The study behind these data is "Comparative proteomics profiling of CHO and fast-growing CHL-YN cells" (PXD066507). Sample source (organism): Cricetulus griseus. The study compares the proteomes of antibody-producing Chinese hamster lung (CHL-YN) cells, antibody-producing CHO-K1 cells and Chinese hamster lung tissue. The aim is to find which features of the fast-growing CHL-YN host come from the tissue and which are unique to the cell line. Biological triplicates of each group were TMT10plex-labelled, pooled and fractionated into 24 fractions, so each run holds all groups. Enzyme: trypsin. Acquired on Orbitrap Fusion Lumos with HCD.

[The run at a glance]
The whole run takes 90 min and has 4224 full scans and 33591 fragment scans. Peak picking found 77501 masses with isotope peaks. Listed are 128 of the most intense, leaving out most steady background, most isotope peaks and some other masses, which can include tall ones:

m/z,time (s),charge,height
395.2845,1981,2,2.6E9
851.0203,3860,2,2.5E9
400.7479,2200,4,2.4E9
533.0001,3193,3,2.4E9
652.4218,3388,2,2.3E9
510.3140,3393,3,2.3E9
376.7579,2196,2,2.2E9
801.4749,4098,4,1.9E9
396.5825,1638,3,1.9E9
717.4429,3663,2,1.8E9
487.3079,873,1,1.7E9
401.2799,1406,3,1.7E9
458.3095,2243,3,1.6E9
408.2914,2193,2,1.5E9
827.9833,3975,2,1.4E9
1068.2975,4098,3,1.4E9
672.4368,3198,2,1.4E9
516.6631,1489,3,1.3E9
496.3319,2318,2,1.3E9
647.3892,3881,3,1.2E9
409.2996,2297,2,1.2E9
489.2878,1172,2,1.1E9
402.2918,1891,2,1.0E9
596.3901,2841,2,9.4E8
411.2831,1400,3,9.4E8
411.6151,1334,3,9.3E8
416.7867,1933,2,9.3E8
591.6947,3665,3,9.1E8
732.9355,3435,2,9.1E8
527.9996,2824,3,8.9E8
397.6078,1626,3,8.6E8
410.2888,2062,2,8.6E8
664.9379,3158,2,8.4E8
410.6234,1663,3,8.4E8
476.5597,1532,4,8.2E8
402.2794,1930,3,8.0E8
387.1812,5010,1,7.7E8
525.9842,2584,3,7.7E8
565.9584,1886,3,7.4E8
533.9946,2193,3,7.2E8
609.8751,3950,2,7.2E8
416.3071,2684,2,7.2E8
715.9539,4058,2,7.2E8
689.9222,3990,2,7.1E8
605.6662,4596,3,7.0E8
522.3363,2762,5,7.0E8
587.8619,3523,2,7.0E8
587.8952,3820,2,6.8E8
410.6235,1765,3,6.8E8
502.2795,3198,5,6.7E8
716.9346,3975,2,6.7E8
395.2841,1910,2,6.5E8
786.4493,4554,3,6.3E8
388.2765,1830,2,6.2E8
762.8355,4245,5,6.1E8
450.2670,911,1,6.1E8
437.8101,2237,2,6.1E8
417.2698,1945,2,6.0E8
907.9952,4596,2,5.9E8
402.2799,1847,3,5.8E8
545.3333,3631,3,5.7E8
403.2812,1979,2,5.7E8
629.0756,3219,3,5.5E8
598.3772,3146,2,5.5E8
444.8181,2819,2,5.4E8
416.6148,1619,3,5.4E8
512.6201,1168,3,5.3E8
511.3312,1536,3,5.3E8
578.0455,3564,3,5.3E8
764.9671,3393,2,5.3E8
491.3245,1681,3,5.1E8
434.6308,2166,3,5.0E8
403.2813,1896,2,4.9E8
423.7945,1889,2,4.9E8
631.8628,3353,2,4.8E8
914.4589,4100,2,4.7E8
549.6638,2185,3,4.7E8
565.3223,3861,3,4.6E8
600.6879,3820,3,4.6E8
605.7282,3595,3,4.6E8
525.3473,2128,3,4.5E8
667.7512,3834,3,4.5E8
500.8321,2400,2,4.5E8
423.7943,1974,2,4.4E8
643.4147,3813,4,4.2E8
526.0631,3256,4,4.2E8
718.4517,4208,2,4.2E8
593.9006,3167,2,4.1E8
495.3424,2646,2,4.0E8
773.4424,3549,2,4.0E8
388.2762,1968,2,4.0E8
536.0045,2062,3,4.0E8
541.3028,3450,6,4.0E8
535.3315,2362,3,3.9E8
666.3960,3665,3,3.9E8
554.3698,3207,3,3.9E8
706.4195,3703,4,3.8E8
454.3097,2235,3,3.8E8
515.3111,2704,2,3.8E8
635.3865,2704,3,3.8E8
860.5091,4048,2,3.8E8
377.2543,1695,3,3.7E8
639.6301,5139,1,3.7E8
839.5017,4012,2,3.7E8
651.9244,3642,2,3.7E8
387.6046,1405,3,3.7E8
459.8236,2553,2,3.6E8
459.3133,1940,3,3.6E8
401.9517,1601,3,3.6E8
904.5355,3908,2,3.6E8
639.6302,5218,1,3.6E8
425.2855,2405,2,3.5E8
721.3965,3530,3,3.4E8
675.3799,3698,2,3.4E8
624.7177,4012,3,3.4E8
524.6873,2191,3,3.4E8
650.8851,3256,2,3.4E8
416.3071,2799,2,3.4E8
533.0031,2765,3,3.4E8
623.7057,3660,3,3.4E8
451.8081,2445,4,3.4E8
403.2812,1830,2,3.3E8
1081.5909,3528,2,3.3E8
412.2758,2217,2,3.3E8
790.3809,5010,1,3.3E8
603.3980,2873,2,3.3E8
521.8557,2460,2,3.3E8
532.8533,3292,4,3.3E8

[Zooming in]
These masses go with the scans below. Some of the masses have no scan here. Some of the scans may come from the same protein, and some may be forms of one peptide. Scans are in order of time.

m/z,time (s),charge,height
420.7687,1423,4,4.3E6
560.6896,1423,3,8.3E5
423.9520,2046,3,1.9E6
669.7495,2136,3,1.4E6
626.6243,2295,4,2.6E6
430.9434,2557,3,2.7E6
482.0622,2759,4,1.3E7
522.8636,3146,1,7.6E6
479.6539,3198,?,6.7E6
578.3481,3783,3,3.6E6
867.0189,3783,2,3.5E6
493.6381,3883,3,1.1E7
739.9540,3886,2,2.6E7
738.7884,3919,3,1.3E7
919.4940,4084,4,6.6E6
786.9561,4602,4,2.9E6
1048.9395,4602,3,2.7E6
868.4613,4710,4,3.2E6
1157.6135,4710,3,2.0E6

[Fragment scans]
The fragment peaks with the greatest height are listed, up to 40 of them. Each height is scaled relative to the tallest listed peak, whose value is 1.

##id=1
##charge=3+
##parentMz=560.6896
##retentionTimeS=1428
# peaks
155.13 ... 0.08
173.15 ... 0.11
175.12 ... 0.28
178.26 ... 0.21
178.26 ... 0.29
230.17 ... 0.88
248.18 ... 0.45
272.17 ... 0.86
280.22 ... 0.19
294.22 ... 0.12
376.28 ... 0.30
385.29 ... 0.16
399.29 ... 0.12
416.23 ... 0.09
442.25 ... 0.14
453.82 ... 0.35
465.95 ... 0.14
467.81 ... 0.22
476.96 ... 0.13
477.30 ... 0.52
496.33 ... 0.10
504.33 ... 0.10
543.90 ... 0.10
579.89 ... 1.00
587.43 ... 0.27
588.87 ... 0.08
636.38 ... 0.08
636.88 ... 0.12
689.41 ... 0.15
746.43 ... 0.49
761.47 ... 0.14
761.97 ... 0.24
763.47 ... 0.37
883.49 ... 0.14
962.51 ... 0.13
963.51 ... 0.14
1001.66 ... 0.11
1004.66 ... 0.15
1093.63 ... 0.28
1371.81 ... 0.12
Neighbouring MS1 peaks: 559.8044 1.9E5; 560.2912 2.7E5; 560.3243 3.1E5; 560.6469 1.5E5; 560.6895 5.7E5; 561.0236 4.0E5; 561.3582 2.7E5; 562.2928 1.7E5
What each peak is:
m/z 230.17: cleaved tag
m/z 746.43: y(5)
m/z 376.28: y(1)
m/z 1093.63: y(8)
m/z 587.43: b(1)
m/z 467.81: b(4)++
m/z 689.41: y(4)
m/z 442.25: y(6)++
m/z 883.49: y(6)
m/z 294.22: b(1)++
m/z 399.29: b(3)++
m/z 496.33: b(5)++
m/z 504.33: y(2)
m/z 588.87: b(7)++
Match: [+229.1629]-K[+229.1629]PLHGGQQK[+229.1629]
Certainty: 99%

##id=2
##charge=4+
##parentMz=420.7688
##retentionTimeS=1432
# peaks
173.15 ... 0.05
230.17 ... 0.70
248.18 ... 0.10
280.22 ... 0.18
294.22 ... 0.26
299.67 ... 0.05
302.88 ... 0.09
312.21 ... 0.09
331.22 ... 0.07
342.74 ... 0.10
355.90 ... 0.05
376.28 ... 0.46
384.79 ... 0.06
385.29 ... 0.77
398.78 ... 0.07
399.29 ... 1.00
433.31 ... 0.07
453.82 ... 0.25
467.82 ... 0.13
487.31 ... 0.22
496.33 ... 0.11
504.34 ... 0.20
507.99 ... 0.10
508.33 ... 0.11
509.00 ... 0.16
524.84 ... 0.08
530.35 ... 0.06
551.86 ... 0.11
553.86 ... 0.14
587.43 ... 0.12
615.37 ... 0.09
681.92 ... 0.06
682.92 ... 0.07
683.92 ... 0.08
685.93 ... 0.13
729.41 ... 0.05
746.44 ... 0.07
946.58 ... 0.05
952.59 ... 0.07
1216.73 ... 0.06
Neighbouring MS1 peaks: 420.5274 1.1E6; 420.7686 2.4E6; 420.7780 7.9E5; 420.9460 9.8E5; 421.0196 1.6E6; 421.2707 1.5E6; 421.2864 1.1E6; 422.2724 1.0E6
The same neutral mass as scan 1, in a different charge state and at about the same time. The peaks in common include scan 1's b(1), b(1)++, b(3)++, b(4)++, b(5)++, y(1), y(2) and y(5).
What each peak is:
m/z 399.29: b(3)++
m/z 230.17: cleaved tag
m/z 376.28: y(1)
m/z 294.22: b(1)++
m/z 487.31: y(2)-NH3
m/z 504.34: y(2)
m/z 467.82: b(4)++
m/z 587.43: b(1)
m/z 496.33: b(5)++
m/z 342.74: b(2)++
m/z 312.21: b(4)+++
m/z 615.37: y(3)-NH3
m/z 524.84: b(6)++
m/z 331.22: b(5)+++
m/z 746.44: y(5)
m/z 729.41: y(5)-NH3
Match: [+229.1629]-K[+229.1629]PLHGGQQK[+229.1629]
Certainty: 99%

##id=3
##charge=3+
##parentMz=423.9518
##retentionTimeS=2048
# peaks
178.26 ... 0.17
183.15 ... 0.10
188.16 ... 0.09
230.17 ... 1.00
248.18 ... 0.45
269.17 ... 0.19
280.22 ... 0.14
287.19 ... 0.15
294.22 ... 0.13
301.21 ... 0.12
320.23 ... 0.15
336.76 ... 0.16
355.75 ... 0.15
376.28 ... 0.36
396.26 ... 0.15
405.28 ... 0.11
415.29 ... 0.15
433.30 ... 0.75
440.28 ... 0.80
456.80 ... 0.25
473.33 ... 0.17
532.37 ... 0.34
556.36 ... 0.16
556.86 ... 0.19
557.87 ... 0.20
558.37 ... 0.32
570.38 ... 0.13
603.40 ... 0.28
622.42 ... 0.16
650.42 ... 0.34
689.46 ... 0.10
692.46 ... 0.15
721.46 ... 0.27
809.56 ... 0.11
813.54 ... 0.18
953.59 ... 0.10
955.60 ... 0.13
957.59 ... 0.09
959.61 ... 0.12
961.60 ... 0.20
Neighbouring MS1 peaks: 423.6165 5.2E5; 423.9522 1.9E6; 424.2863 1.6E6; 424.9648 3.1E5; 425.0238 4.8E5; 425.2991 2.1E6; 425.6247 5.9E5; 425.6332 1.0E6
What each peak is:
m/z 230.17: cleaved tag
m/z 440.28: b(2)-NH3
m/z 433.30: y(2)
m/z 376.28: y(1)
m/z 650.42: b(4)-NH3
m/z 532.37: y(3)
m/z 603.40: y(4)
m/z 721.46: b(5)-NH3
m/z 269.17: b(3)-NH3++
m/z 813.54: y(6)
m/z 415.29: y(2)-H2O
m/z 301.21: b(1)
Match: [+229.1629]-ARPLAVGK[+229.1629]
Certainty: 99%

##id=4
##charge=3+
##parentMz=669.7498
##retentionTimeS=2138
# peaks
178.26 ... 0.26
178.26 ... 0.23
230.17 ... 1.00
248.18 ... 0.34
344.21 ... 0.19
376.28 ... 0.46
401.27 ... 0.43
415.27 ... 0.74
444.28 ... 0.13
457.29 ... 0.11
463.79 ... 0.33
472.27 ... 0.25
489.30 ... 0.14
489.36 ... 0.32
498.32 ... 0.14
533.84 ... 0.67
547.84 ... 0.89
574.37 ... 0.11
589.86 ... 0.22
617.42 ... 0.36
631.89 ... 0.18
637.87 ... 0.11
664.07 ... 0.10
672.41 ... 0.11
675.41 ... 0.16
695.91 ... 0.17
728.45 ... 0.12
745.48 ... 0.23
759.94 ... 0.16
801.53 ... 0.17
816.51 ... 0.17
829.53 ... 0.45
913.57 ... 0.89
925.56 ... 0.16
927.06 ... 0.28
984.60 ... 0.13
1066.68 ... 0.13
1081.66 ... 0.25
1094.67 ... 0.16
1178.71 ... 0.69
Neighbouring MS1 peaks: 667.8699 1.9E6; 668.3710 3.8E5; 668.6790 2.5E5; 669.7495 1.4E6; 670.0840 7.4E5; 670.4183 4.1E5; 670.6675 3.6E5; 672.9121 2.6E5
What each peak is:
m/z 230.17: cleaved tag
m/z 913.57: y(6)
m/z 547.84: b(6)++
m/z 415.27: b(3)++
m/z 1178.71: y(9)
m/z 376.28: y(1)
m/z 829.53: b(3)
m/z 617.42: y(3)
m/z 463.79: b(4)++
m/z 489.36: y(2)
m/z 1081.66: y(8)
m/z 472.27: b(2)
m/z 745.48: y(4)
m/z 589.86: y(9)++
m/z 344.21: b(1)
m/z 631.89: b(8)++
m/z 801.53: a(3)
m/z 695.91: b(9)++
m/z 816.51: y(5)
m/z 759.94: b(10)++
m/z 1094.67: b(6)
m/z 984.60: y(7)
m/z 444.28: a(2)
m/z 1066.68: a(6)
m/z 728.45: y(4)-NH3
m/z 457.29: y(6)++
m/z 664.07: precursor-NH3+++
Match: [+229.1629]-NQK[+229.1629]PPAPAQQLK[+229.1629]
Certainty: 99%

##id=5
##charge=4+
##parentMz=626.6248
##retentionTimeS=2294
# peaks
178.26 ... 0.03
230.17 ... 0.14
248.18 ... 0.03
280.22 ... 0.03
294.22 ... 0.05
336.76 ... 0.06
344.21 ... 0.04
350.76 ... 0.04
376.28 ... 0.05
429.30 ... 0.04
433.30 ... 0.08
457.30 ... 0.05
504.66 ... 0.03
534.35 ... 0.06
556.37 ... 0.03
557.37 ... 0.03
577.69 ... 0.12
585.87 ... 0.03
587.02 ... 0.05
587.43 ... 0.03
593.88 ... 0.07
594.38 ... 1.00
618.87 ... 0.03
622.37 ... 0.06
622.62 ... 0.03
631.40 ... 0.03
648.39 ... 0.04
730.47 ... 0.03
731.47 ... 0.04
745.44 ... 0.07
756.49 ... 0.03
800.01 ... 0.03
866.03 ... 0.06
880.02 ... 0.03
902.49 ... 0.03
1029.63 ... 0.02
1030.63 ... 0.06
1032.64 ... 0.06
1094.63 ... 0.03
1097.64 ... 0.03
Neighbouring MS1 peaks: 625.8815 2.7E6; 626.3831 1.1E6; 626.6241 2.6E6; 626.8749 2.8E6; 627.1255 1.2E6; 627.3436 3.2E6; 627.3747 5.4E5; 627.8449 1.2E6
What each peak is:
m/z 230.17: cleaved tag
m/z 433.30: y(2)
m/z 745.44: y(5)
m/z 622.37: precursor-NH3++++
m/z 534.35: y(3)
m/z 376.28: y(1)
m/z 587.02: b(9)+++
m/z 294.22: b(1)++
m/z 648.39: y(4)
m/z 350.76: b(2)++
m/z 504.66: b(7)+++
m/z 902.49: y(12)++
m/z 880.02: b(9)++
m/z 756.49: b(7)++
m/z 800.01: b(8)++
m/z 587.43: b(1)
m/z 622.62: precursor-NH3++++ M+1
Match: [+229.1629]-K[+229.1629]IPVK[+229.1629]EESC[+57.0215]PNTGK[+229.1629]
Certainty: 99%

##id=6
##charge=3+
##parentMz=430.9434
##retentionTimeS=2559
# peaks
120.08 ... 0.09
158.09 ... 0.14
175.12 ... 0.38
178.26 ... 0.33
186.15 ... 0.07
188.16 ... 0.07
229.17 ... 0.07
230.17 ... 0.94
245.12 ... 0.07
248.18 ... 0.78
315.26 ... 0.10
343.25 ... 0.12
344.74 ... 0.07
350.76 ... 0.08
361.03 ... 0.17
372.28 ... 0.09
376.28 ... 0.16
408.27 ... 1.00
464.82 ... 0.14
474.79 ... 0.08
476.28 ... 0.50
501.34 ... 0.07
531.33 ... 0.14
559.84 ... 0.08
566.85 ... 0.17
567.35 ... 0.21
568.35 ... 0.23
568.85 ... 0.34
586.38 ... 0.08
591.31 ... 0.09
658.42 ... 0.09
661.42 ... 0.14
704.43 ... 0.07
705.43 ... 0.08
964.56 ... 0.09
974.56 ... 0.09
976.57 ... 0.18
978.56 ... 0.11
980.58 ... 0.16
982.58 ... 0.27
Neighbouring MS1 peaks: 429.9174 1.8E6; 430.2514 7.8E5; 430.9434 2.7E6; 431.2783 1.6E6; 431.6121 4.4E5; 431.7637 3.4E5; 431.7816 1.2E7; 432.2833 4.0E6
What each peak is:
m/z 408.27: b(3)++
m/z 230.17: cleaved tag
m/z 476.28: y(4)
m/z 175.12: y(1)
m/z 464.82: b(4)++
m/z 158.09: y(1)-NH3
m/z 343.25: b(1)
m/z 315.26: a(1)
m/z 591.31: y(5)
m/z 474.79: y(6)++
m/z 350.76: b(2)++
m/z 586.38: internal K[+229.1629]DL
m/z 245.12: y(2)-NH3
Match: [+229.1629]-LK[+229.1629]DLTSR
Certainty: 99%

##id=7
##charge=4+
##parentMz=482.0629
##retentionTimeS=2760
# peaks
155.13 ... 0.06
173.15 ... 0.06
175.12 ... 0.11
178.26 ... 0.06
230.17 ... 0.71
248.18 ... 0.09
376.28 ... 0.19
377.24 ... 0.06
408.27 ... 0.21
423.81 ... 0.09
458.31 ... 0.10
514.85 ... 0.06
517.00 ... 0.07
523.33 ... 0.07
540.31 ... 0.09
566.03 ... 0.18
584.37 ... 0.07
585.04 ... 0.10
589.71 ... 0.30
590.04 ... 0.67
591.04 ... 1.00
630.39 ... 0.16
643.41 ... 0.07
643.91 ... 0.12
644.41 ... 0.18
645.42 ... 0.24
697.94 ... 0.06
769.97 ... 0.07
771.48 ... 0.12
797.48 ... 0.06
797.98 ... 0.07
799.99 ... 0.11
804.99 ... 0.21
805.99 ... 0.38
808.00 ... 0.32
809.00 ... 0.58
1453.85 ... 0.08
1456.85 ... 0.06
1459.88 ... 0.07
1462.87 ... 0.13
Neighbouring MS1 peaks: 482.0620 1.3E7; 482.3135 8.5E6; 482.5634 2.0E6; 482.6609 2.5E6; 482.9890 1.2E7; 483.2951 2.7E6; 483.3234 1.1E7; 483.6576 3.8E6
What each peak is:
m/z 230.17: cleaved tag
m/z 376.28: y(1)
m/z 540.31: b(5)++
m/z 423.81: y(3)++
m/z 517.00: y(7)+++
m/z 377.24: b(1)
Match: [+229.1629]-FSK[+229.1629]EELK[+229.1629]K[+229.1629]
Certainty: 90%

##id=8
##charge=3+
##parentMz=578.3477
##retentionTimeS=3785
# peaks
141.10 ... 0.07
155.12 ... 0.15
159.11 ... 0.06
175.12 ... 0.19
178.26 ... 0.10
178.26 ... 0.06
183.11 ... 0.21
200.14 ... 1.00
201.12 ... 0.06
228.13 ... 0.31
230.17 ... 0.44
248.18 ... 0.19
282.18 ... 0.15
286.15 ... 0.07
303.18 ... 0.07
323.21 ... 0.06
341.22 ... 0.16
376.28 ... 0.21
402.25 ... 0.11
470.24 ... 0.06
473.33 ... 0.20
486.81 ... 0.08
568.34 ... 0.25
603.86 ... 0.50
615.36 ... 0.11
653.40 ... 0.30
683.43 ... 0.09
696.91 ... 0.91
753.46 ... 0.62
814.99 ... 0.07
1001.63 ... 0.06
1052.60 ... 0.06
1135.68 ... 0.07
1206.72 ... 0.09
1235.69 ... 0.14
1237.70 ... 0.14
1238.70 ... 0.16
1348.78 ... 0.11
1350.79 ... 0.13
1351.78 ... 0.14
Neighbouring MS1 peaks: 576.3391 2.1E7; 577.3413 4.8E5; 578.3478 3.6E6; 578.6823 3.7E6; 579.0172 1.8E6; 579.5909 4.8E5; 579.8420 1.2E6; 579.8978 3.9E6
What each peak is:
m/z 200.14: a(2)
m/z 696.91: y(11)++
m/z 753.46: y(12)++
m/z 603.86: y(9)++
m/z 230.17: cleaved tag
m/z 228.13: b(2)
m/z 653.40: y(10)++
m/z 568.34: y(8)++
m/z 183.11: internal LS-H2O
m/z 175.12: y(1)
m/z 341.22: b(3)
m/z 402.25: y(4)
m/z 615.36: y(6)
m/z 1206.72: y(9)
m/z 486.81: y(7)++
m/z 303.18: y(3)
m/z 1135.68: y(8)
m/z 286.15: y(3)-NH3
m/z 201.12: internal LS
m/z 323.21: b(3)-H2O
Match: NLLSVAYK[+229.1629]NVVGAR
Certainty: 99%

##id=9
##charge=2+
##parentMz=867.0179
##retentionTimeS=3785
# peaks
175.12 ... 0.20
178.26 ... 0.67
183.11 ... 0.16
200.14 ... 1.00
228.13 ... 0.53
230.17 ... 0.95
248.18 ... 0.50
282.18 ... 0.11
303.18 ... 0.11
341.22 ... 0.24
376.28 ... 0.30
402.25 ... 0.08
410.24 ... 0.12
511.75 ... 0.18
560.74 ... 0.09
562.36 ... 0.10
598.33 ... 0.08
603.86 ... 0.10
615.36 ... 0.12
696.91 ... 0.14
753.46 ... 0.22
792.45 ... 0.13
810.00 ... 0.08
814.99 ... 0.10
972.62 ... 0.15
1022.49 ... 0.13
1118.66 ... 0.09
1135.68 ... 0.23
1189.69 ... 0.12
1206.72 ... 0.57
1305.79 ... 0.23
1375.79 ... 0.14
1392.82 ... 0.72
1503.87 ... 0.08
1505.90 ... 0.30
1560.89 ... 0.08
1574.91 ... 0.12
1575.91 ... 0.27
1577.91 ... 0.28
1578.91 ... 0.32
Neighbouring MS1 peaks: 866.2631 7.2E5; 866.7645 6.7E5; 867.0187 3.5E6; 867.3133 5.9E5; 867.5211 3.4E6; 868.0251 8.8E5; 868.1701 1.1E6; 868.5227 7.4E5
Same neutral mass as scan 8, in a different charge state and at about the same time. Shared peaks include that scan's y(3), y(4), y(6), y(8), y(9), y(9)++, y(11)++ and y(12)++.
What each peak is:
m/z 200.14: a(2)
m/z 230.17: cleaved tag
m/z 1392.82: y(11)
m/z 1206.72: y(9)
m/z 228.13: b(2)
m/z 1505.90: y(12)
m/z 341.22: b(3)
m/z 1135.68: y(8)
m/z 1305.79: y(10)
m/z 753.46: y(12)++
m/z 175.12: y(1)
m/z 972.62: y(7)
m/z 1375.79: y(11)-NH3
m/z 696.91: y(11)++
m/z 1189.69: y(9)-NH3
m/z 615.36: y(6)
m/z 410.24: b(4)-H2O
m/z 303.18: y(3)
m/z 603.86: y(9)++
m/z 810.00: y(13)++
m/z 402.25: y(4)
m/z 598.33: y(6)-NH3
Match: NLLSVAYK[+229.1629]NVVGAR
Certainty: 99%

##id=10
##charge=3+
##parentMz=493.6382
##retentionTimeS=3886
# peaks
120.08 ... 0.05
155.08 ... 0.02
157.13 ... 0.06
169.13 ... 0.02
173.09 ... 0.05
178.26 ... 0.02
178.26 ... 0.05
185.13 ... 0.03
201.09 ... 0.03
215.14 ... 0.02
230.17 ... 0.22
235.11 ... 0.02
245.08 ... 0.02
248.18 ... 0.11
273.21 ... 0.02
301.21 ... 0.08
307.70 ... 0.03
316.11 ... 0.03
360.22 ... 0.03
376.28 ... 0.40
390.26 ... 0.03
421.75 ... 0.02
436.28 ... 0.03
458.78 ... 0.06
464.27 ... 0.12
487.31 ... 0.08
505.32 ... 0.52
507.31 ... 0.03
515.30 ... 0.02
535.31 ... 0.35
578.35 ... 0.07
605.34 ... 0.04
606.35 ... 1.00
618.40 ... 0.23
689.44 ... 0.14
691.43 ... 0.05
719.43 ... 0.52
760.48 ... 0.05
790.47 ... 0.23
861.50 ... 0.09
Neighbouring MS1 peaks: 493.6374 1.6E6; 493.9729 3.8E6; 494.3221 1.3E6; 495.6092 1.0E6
What each peak is:
m/z 606.35: b(4)
m/z 719.43: b(5)
m/z 505.32: y(2)
m/z 376.28: y(1)
m/z 535.31: b(3)
m/z 790.47: b(6)
m/z 618.40: y(3)
m/z 230.17: cleaved tag
m/z 689.44: y(4)
m/z 464.27: b(2)
m/z 861.50: b(7)
m/z 487.31: y(2)-H2O
m/z 301.21: b(1)
m/z 578.35: a(4)
m/z 157.13: internal AL-CO
m/z 691.43: a(5)
m/z 760.48: y(5)
m/z 507.31: a(3)
m/z 185.13: internal AL
m/z 436.28: a(2)
m/z 273.21: a(1)
m/z 235.11: internal YA
Match: [+229.1629]-AYAALAALEK[+229.1629]
Certainty: 99%

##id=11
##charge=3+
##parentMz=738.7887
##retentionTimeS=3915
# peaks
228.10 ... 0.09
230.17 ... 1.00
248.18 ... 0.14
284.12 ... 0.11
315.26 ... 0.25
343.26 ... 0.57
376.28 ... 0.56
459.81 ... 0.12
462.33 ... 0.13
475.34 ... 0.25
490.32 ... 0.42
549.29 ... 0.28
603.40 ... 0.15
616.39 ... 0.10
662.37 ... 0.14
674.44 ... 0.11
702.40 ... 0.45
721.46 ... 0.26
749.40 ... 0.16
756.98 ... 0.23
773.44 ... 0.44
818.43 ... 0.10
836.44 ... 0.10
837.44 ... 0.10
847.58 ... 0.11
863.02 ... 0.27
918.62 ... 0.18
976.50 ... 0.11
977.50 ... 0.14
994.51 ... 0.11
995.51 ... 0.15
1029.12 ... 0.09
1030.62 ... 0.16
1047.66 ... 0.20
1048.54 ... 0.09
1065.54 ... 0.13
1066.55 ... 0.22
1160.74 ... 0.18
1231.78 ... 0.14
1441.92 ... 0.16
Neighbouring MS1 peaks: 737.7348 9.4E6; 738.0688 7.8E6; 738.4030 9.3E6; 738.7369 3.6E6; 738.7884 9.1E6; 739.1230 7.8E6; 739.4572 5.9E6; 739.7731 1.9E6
What each peak is:
m/z 230.17: cleaved tag
m/z 343.26: b(1)
m/z 376.28: y(1)
m/z 702.40: b(4)
m/z 773.44: b(5)
m/z 490.32: b(2)
m/z 863.02: y(12)++
m/z 721.46: y(9)++
m/z 315.26: a(1)
m/z 756.98: y(10)++
m/z 1047.66: y(5)
m/z 918.62: y(4)
m/z 1160.74: y(6)
m/z 1441.92: y(9)
m/z 1231.78: y(7)
m/z 462.33: a(2)
m/z 459.81: y(4)++
m/z 847.58: y(3)
m/z 284.12: internal PDA
m/z 616.39: y(7)++
Match: [+229.1629]-LFPDAPLALEANK[+229.1629]K[+229.1629]
Certainty: 99%

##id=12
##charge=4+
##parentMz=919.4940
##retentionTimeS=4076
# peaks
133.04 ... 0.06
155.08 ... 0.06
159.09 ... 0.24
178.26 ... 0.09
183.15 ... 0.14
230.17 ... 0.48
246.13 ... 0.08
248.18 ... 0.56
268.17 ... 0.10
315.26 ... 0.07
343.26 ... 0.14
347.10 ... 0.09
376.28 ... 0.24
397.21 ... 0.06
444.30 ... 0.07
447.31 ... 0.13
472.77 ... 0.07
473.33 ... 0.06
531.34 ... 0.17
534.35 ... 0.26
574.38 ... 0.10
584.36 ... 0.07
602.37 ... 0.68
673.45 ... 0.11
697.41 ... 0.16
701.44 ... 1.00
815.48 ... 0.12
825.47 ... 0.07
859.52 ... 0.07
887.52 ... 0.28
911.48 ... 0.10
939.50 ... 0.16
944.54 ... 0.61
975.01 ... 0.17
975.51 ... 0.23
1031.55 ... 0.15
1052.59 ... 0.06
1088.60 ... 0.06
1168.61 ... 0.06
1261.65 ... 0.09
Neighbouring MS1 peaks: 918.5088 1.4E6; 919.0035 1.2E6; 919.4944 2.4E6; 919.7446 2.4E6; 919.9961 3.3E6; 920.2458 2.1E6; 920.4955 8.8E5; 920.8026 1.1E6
What each peak is: nothing assigned
Match: unknown

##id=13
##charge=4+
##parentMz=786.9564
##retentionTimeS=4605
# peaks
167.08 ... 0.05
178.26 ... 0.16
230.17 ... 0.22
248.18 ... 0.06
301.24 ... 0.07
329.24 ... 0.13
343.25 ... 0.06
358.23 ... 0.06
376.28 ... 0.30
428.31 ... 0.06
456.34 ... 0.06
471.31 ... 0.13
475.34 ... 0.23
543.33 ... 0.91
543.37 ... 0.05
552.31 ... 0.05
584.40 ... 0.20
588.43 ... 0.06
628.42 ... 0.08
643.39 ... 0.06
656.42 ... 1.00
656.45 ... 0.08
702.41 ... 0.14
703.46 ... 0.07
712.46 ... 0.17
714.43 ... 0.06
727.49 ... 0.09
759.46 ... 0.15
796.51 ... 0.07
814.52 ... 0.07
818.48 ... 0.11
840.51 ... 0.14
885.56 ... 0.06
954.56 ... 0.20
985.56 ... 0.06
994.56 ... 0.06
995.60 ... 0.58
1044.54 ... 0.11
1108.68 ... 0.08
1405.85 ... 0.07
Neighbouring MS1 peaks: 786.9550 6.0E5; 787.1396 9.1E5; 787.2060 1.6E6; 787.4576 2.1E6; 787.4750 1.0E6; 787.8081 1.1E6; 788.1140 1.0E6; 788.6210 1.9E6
What each peak is:
m/z 376.28: y(1)
m/z 475.34: y(2)
m/z 230.17: cleaved tag
m/z 818.48: y(5)
m/z 727.49: b(5)
m/z 656.45: b(4)
m/z 796.51: b(6)-H2O
m/z 703.46: y(4)
m/z 814.52: b(6)
m/z 588.43: y(3)
m/z 343.25: b(1)
m/z 885.56: b(7)
m/z 456.34: b(2)
m/z 543.37: b(3)
Match: [+229.1629]-LISLASALDENK[+229.1629]DGTINIDDLVK[+229.1629]
Certainty: 99%

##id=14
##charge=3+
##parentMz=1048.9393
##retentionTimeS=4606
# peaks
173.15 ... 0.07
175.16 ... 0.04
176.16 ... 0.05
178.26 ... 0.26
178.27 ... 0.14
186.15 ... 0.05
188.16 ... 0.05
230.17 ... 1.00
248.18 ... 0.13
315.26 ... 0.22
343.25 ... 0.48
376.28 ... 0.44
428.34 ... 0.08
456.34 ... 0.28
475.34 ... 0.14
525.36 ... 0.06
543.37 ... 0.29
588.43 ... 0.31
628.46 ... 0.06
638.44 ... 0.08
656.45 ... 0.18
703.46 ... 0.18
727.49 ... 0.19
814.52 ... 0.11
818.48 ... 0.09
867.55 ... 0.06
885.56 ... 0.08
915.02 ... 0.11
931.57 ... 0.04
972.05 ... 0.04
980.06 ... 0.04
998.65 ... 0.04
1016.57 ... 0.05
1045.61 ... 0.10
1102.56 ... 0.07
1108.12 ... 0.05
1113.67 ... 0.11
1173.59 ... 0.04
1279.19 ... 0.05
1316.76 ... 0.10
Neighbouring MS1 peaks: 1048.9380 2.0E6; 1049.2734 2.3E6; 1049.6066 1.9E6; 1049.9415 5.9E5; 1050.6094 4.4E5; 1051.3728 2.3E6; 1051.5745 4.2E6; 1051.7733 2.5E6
Same neutral mass as scan 13, at another charge and at about the same time. Recurring here: that scan's b(5), b(6), b(7), y(1), y(2), y(3), y(4) and y(5).
What each peak is:
m/z 230.17: cleaved tag
m/z 343.25: b(1)
m/z 376.28: y(1)
m/z 588.43: y(3)
m/z 543.37: b(3)
m/z 456.34: b(2)
m/z 315.26: a(1)
m/z 727.49: b(5)
m/z 656.45: b(4)
m/z 703.46: y(4)
m/z 475.34: y(2)
m/z 814.52: b(6)
m/z 1113.67: b(9)
m/z 915.02: b(13)++
m/z 1316.76: y(10)
m/z 1045.61: y(7)
m/z 818.48: y(5)
m/z 885.56: b(7)
m/z 428.34: a(2)
m/z 638.44: b(4)-H2O
m/z 867.55: b(7)-H2O
m/z 525.36: b(3)-H2O
m/z 628.46: a(4)
m/z 1279.19: b(20)++
m/z 1016.57: y(14)++
m/z 931.57: y(6)
m/z 998.65: b(8)
Match: [+229.1629]-LISLASALDENK[+229.1629]DGTINIDDLVK[+229.1629]
Certainty: 99%

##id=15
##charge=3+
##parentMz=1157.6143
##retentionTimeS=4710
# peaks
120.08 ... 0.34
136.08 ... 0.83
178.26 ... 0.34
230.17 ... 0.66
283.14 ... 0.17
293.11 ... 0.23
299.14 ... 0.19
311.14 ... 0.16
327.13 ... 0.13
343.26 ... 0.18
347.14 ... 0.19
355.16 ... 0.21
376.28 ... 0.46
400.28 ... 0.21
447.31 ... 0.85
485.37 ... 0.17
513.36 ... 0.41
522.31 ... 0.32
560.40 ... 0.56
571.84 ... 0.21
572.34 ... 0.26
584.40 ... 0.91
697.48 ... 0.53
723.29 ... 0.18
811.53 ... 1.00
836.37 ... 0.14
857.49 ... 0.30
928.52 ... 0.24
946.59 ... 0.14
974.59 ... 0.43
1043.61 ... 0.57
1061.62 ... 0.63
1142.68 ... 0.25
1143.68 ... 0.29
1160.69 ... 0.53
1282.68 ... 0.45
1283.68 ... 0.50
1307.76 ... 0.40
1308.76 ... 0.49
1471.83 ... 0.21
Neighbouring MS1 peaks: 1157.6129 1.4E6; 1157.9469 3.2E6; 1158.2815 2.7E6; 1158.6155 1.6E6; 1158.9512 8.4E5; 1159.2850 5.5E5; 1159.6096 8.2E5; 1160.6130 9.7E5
What each peak is:
m/z 811.53: b(6)
m/z 584.40: b(4)
m/z 447.31: y(2)
m/z 136.08: imm(Y)
m/z 230.17: cleaved tag
m/z 1061.62: b(8)
m/z 1043.61: b(8)-H2O
m/z 560.40: y(3)
m/z 697.48: b(5)
m/z 1160.69: b(9)
m/z 1283.68: y(9) M+1
m/z 1308.76: b(10) M+1
m/z 376.28: y(1)
m/z 1282.68: y(9)
m/z 974.59: b(7)
m/z 513.36: b(3)
m/z 1307.76: b(10)
m/z 120.08: imm(F)
m/z 857.49: y(5)
m/z 1143.68: b(9)-H2O M+1
m/z 1142.68: b(9)-H2O
m/z 928.52: y(6)
m/z 293.11: internal YE
m/z 400.28: b(2)
m/z 355.16: internal PEQ
m/z 299.14: internal YY-CO
m/z 343.26: b(1)
m/z 723.29: internal PEQAC[+57.0215]H
m/z 283.14: internal FY-CO
m/z 485.37: a(3)
m/z 311.14: internal FY
m/z 946.59: a(7)
m/z 327.13: internal YY
Match: [+229.1629]-LGLALNYSVFYYEIQNAPEQAC[+57.0215]HLAK[+229.1629]
Certainty: 99%

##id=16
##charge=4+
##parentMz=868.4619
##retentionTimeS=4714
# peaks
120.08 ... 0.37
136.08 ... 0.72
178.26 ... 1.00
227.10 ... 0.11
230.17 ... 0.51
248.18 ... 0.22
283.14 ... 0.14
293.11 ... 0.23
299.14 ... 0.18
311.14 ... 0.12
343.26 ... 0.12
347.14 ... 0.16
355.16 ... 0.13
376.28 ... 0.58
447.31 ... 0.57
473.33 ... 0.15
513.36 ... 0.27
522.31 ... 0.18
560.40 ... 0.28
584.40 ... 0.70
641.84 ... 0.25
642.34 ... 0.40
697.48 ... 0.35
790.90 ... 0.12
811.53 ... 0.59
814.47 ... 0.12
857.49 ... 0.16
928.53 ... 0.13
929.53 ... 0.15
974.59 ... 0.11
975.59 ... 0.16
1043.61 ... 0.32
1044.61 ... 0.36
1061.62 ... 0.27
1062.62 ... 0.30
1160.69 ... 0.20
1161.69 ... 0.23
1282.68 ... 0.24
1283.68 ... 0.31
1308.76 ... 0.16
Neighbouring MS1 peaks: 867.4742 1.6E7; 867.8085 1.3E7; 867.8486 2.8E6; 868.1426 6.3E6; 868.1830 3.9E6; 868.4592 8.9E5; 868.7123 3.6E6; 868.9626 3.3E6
Same neutral mass as scan 15, at another charge and at about the same time. Shared peaks include scan 15's b(8), b(9), y(1), y(2), y(3), y(5), y(6) and y(9).
What each peak is:
m/z 136.08: imm(Y)
m/z 584.40: b(4)
m/z 811.53: b(6)
m/z 376.28: y(1)
m/z 447.31: y(2)
m/z 230.17: cleaved tag
m/z 642.34: y(9)++ M+1
m/z 120.08: imm(F)
m/z 1044.61: b(8)-H2O M+1
m/z 697.48: b(5)
m/z 1043.61: b(8)-H2O
m/z 1283.68: y(9) M+1
m/z 1062.62: b(8) M+1
m/z 560.40: y(3)
m/z 513.36: b(3)
m/z 1061.62: b(8)
m/z 641.84: y(9)++
m/z 1282.68: y(9)
m/z 293.11: internal YE
m/z 1161.69: b(9) M+1
m/z 1160.69: b(9)
m/z 857.49: y(5)
m/z 283.14: internal FY-CO
m/z 355.16: internal PEQ
m/z 928.53: y(6)
m/z 343.26: b(1)
m/z 311.14: internal FY
m/z 974.59: b(7)
m/z 227.10: internal PE
Match: [+229.1629]-LGLALNYSVFYYEIQNAPEQAC[+57.0215]HLAK[+229.1629]
Certainty: 99%

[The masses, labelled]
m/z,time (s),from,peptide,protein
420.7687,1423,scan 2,[+229.1629]-K[+229.1629]PLHGGQQK[+229.1629],Ilf3
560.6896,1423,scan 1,[+229.1629]-K[+229.1629]PLHGGQQK[+229.1629],Ilf3
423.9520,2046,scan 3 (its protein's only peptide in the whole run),[+229.1629]-ARPLAVGK[+229.1629],Ltn1 (rests on one peptide)
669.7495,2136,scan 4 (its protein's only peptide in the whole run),[+229.1629]-NQK[+229.1629]PPAPAQQLK[+229.1629],Tmem165 (rests on one peptide)
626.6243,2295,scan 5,[+229.1629]-K[+229.1629]IPVK[+229.1629]EESC[+57.0215]PNTGK[+229.1629],Nsd2
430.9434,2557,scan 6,[+229.1629]-LK[+229.1629]DLTSR,Nsd2
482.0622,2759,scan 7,[+229.1629]-FSK[+229.1629]EELK[+229.1629]K[+229.1629],Cdc5l
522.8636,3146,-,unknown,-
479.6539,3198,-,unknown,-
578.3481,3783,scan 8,NLLSVAYK[+229.1629]NVVGAR,14-3-3 protein gamma isoform X2 (A0A3L7HLS7)
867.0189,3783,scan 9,NLLSVAYK[+229.1629]NVVGAR,14-3-3 protein gamma isoform X2 (A0A3L7HLS7)
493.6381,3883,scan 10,[+229.1629]-AYAALAALEK[+229.1629],Ilf3
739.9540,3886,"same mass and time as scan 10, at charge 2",[+229.1629]-AYAALAALEK[+229.1629],Ilf3
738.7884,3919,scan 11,[+229.1629]-LFPDAPLALEANK[+229.1629]K[+229.1629],Ilf3
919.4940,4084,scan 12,unknown,-
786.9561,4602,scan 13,[+229.1629]-LISLASALDENK[+229.1629]DGTINIDDLVK[+229.1629],Letm1
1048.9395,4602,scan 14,[+229.1629]-LISLASALDENK[+229.1629]DGTINIDDLVK[+229.1629],Letm1
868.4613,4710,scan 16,[+229.1629]-LGLALNYSVFYYEIQNAPEQAC[+57.0215]HLAK[+229.1629],14-3-3 protein gamma isoform X2 (A0A3L7HLS7)
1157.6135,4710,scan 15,[+229.1629]-LGLALNYSVFYYEIQNAPEQAC[+57.0215]HLAK[+229.1629],14-3-3 protein gamma isoform X2 (A0A3L7HLS7)

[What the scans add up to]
- Scans 1, 2, 10 and 11: 3 peptides of Interleukin enhancer-binding factor 3 isoform X1 (Ilf3, A0A9J7FV24). These scans cover residues 600-623 and 757-765 of its 918 residues.
- Scans 5 and 6: 2 peptides of Histone-lysine N-methyltransferase NSD2 (Nsd2, A0A8C2QEJ5). These scans cover residues 79-85 and 200-213 of its 1364 residues.
- Scans 8, 9, 15 and 16: 2 peptides of 14-3-3 protein gamma isoform X2 (LOC100770325, A0A3L7HLS7). These scans cover residues 43-56 and 173-198 of its 247 residues.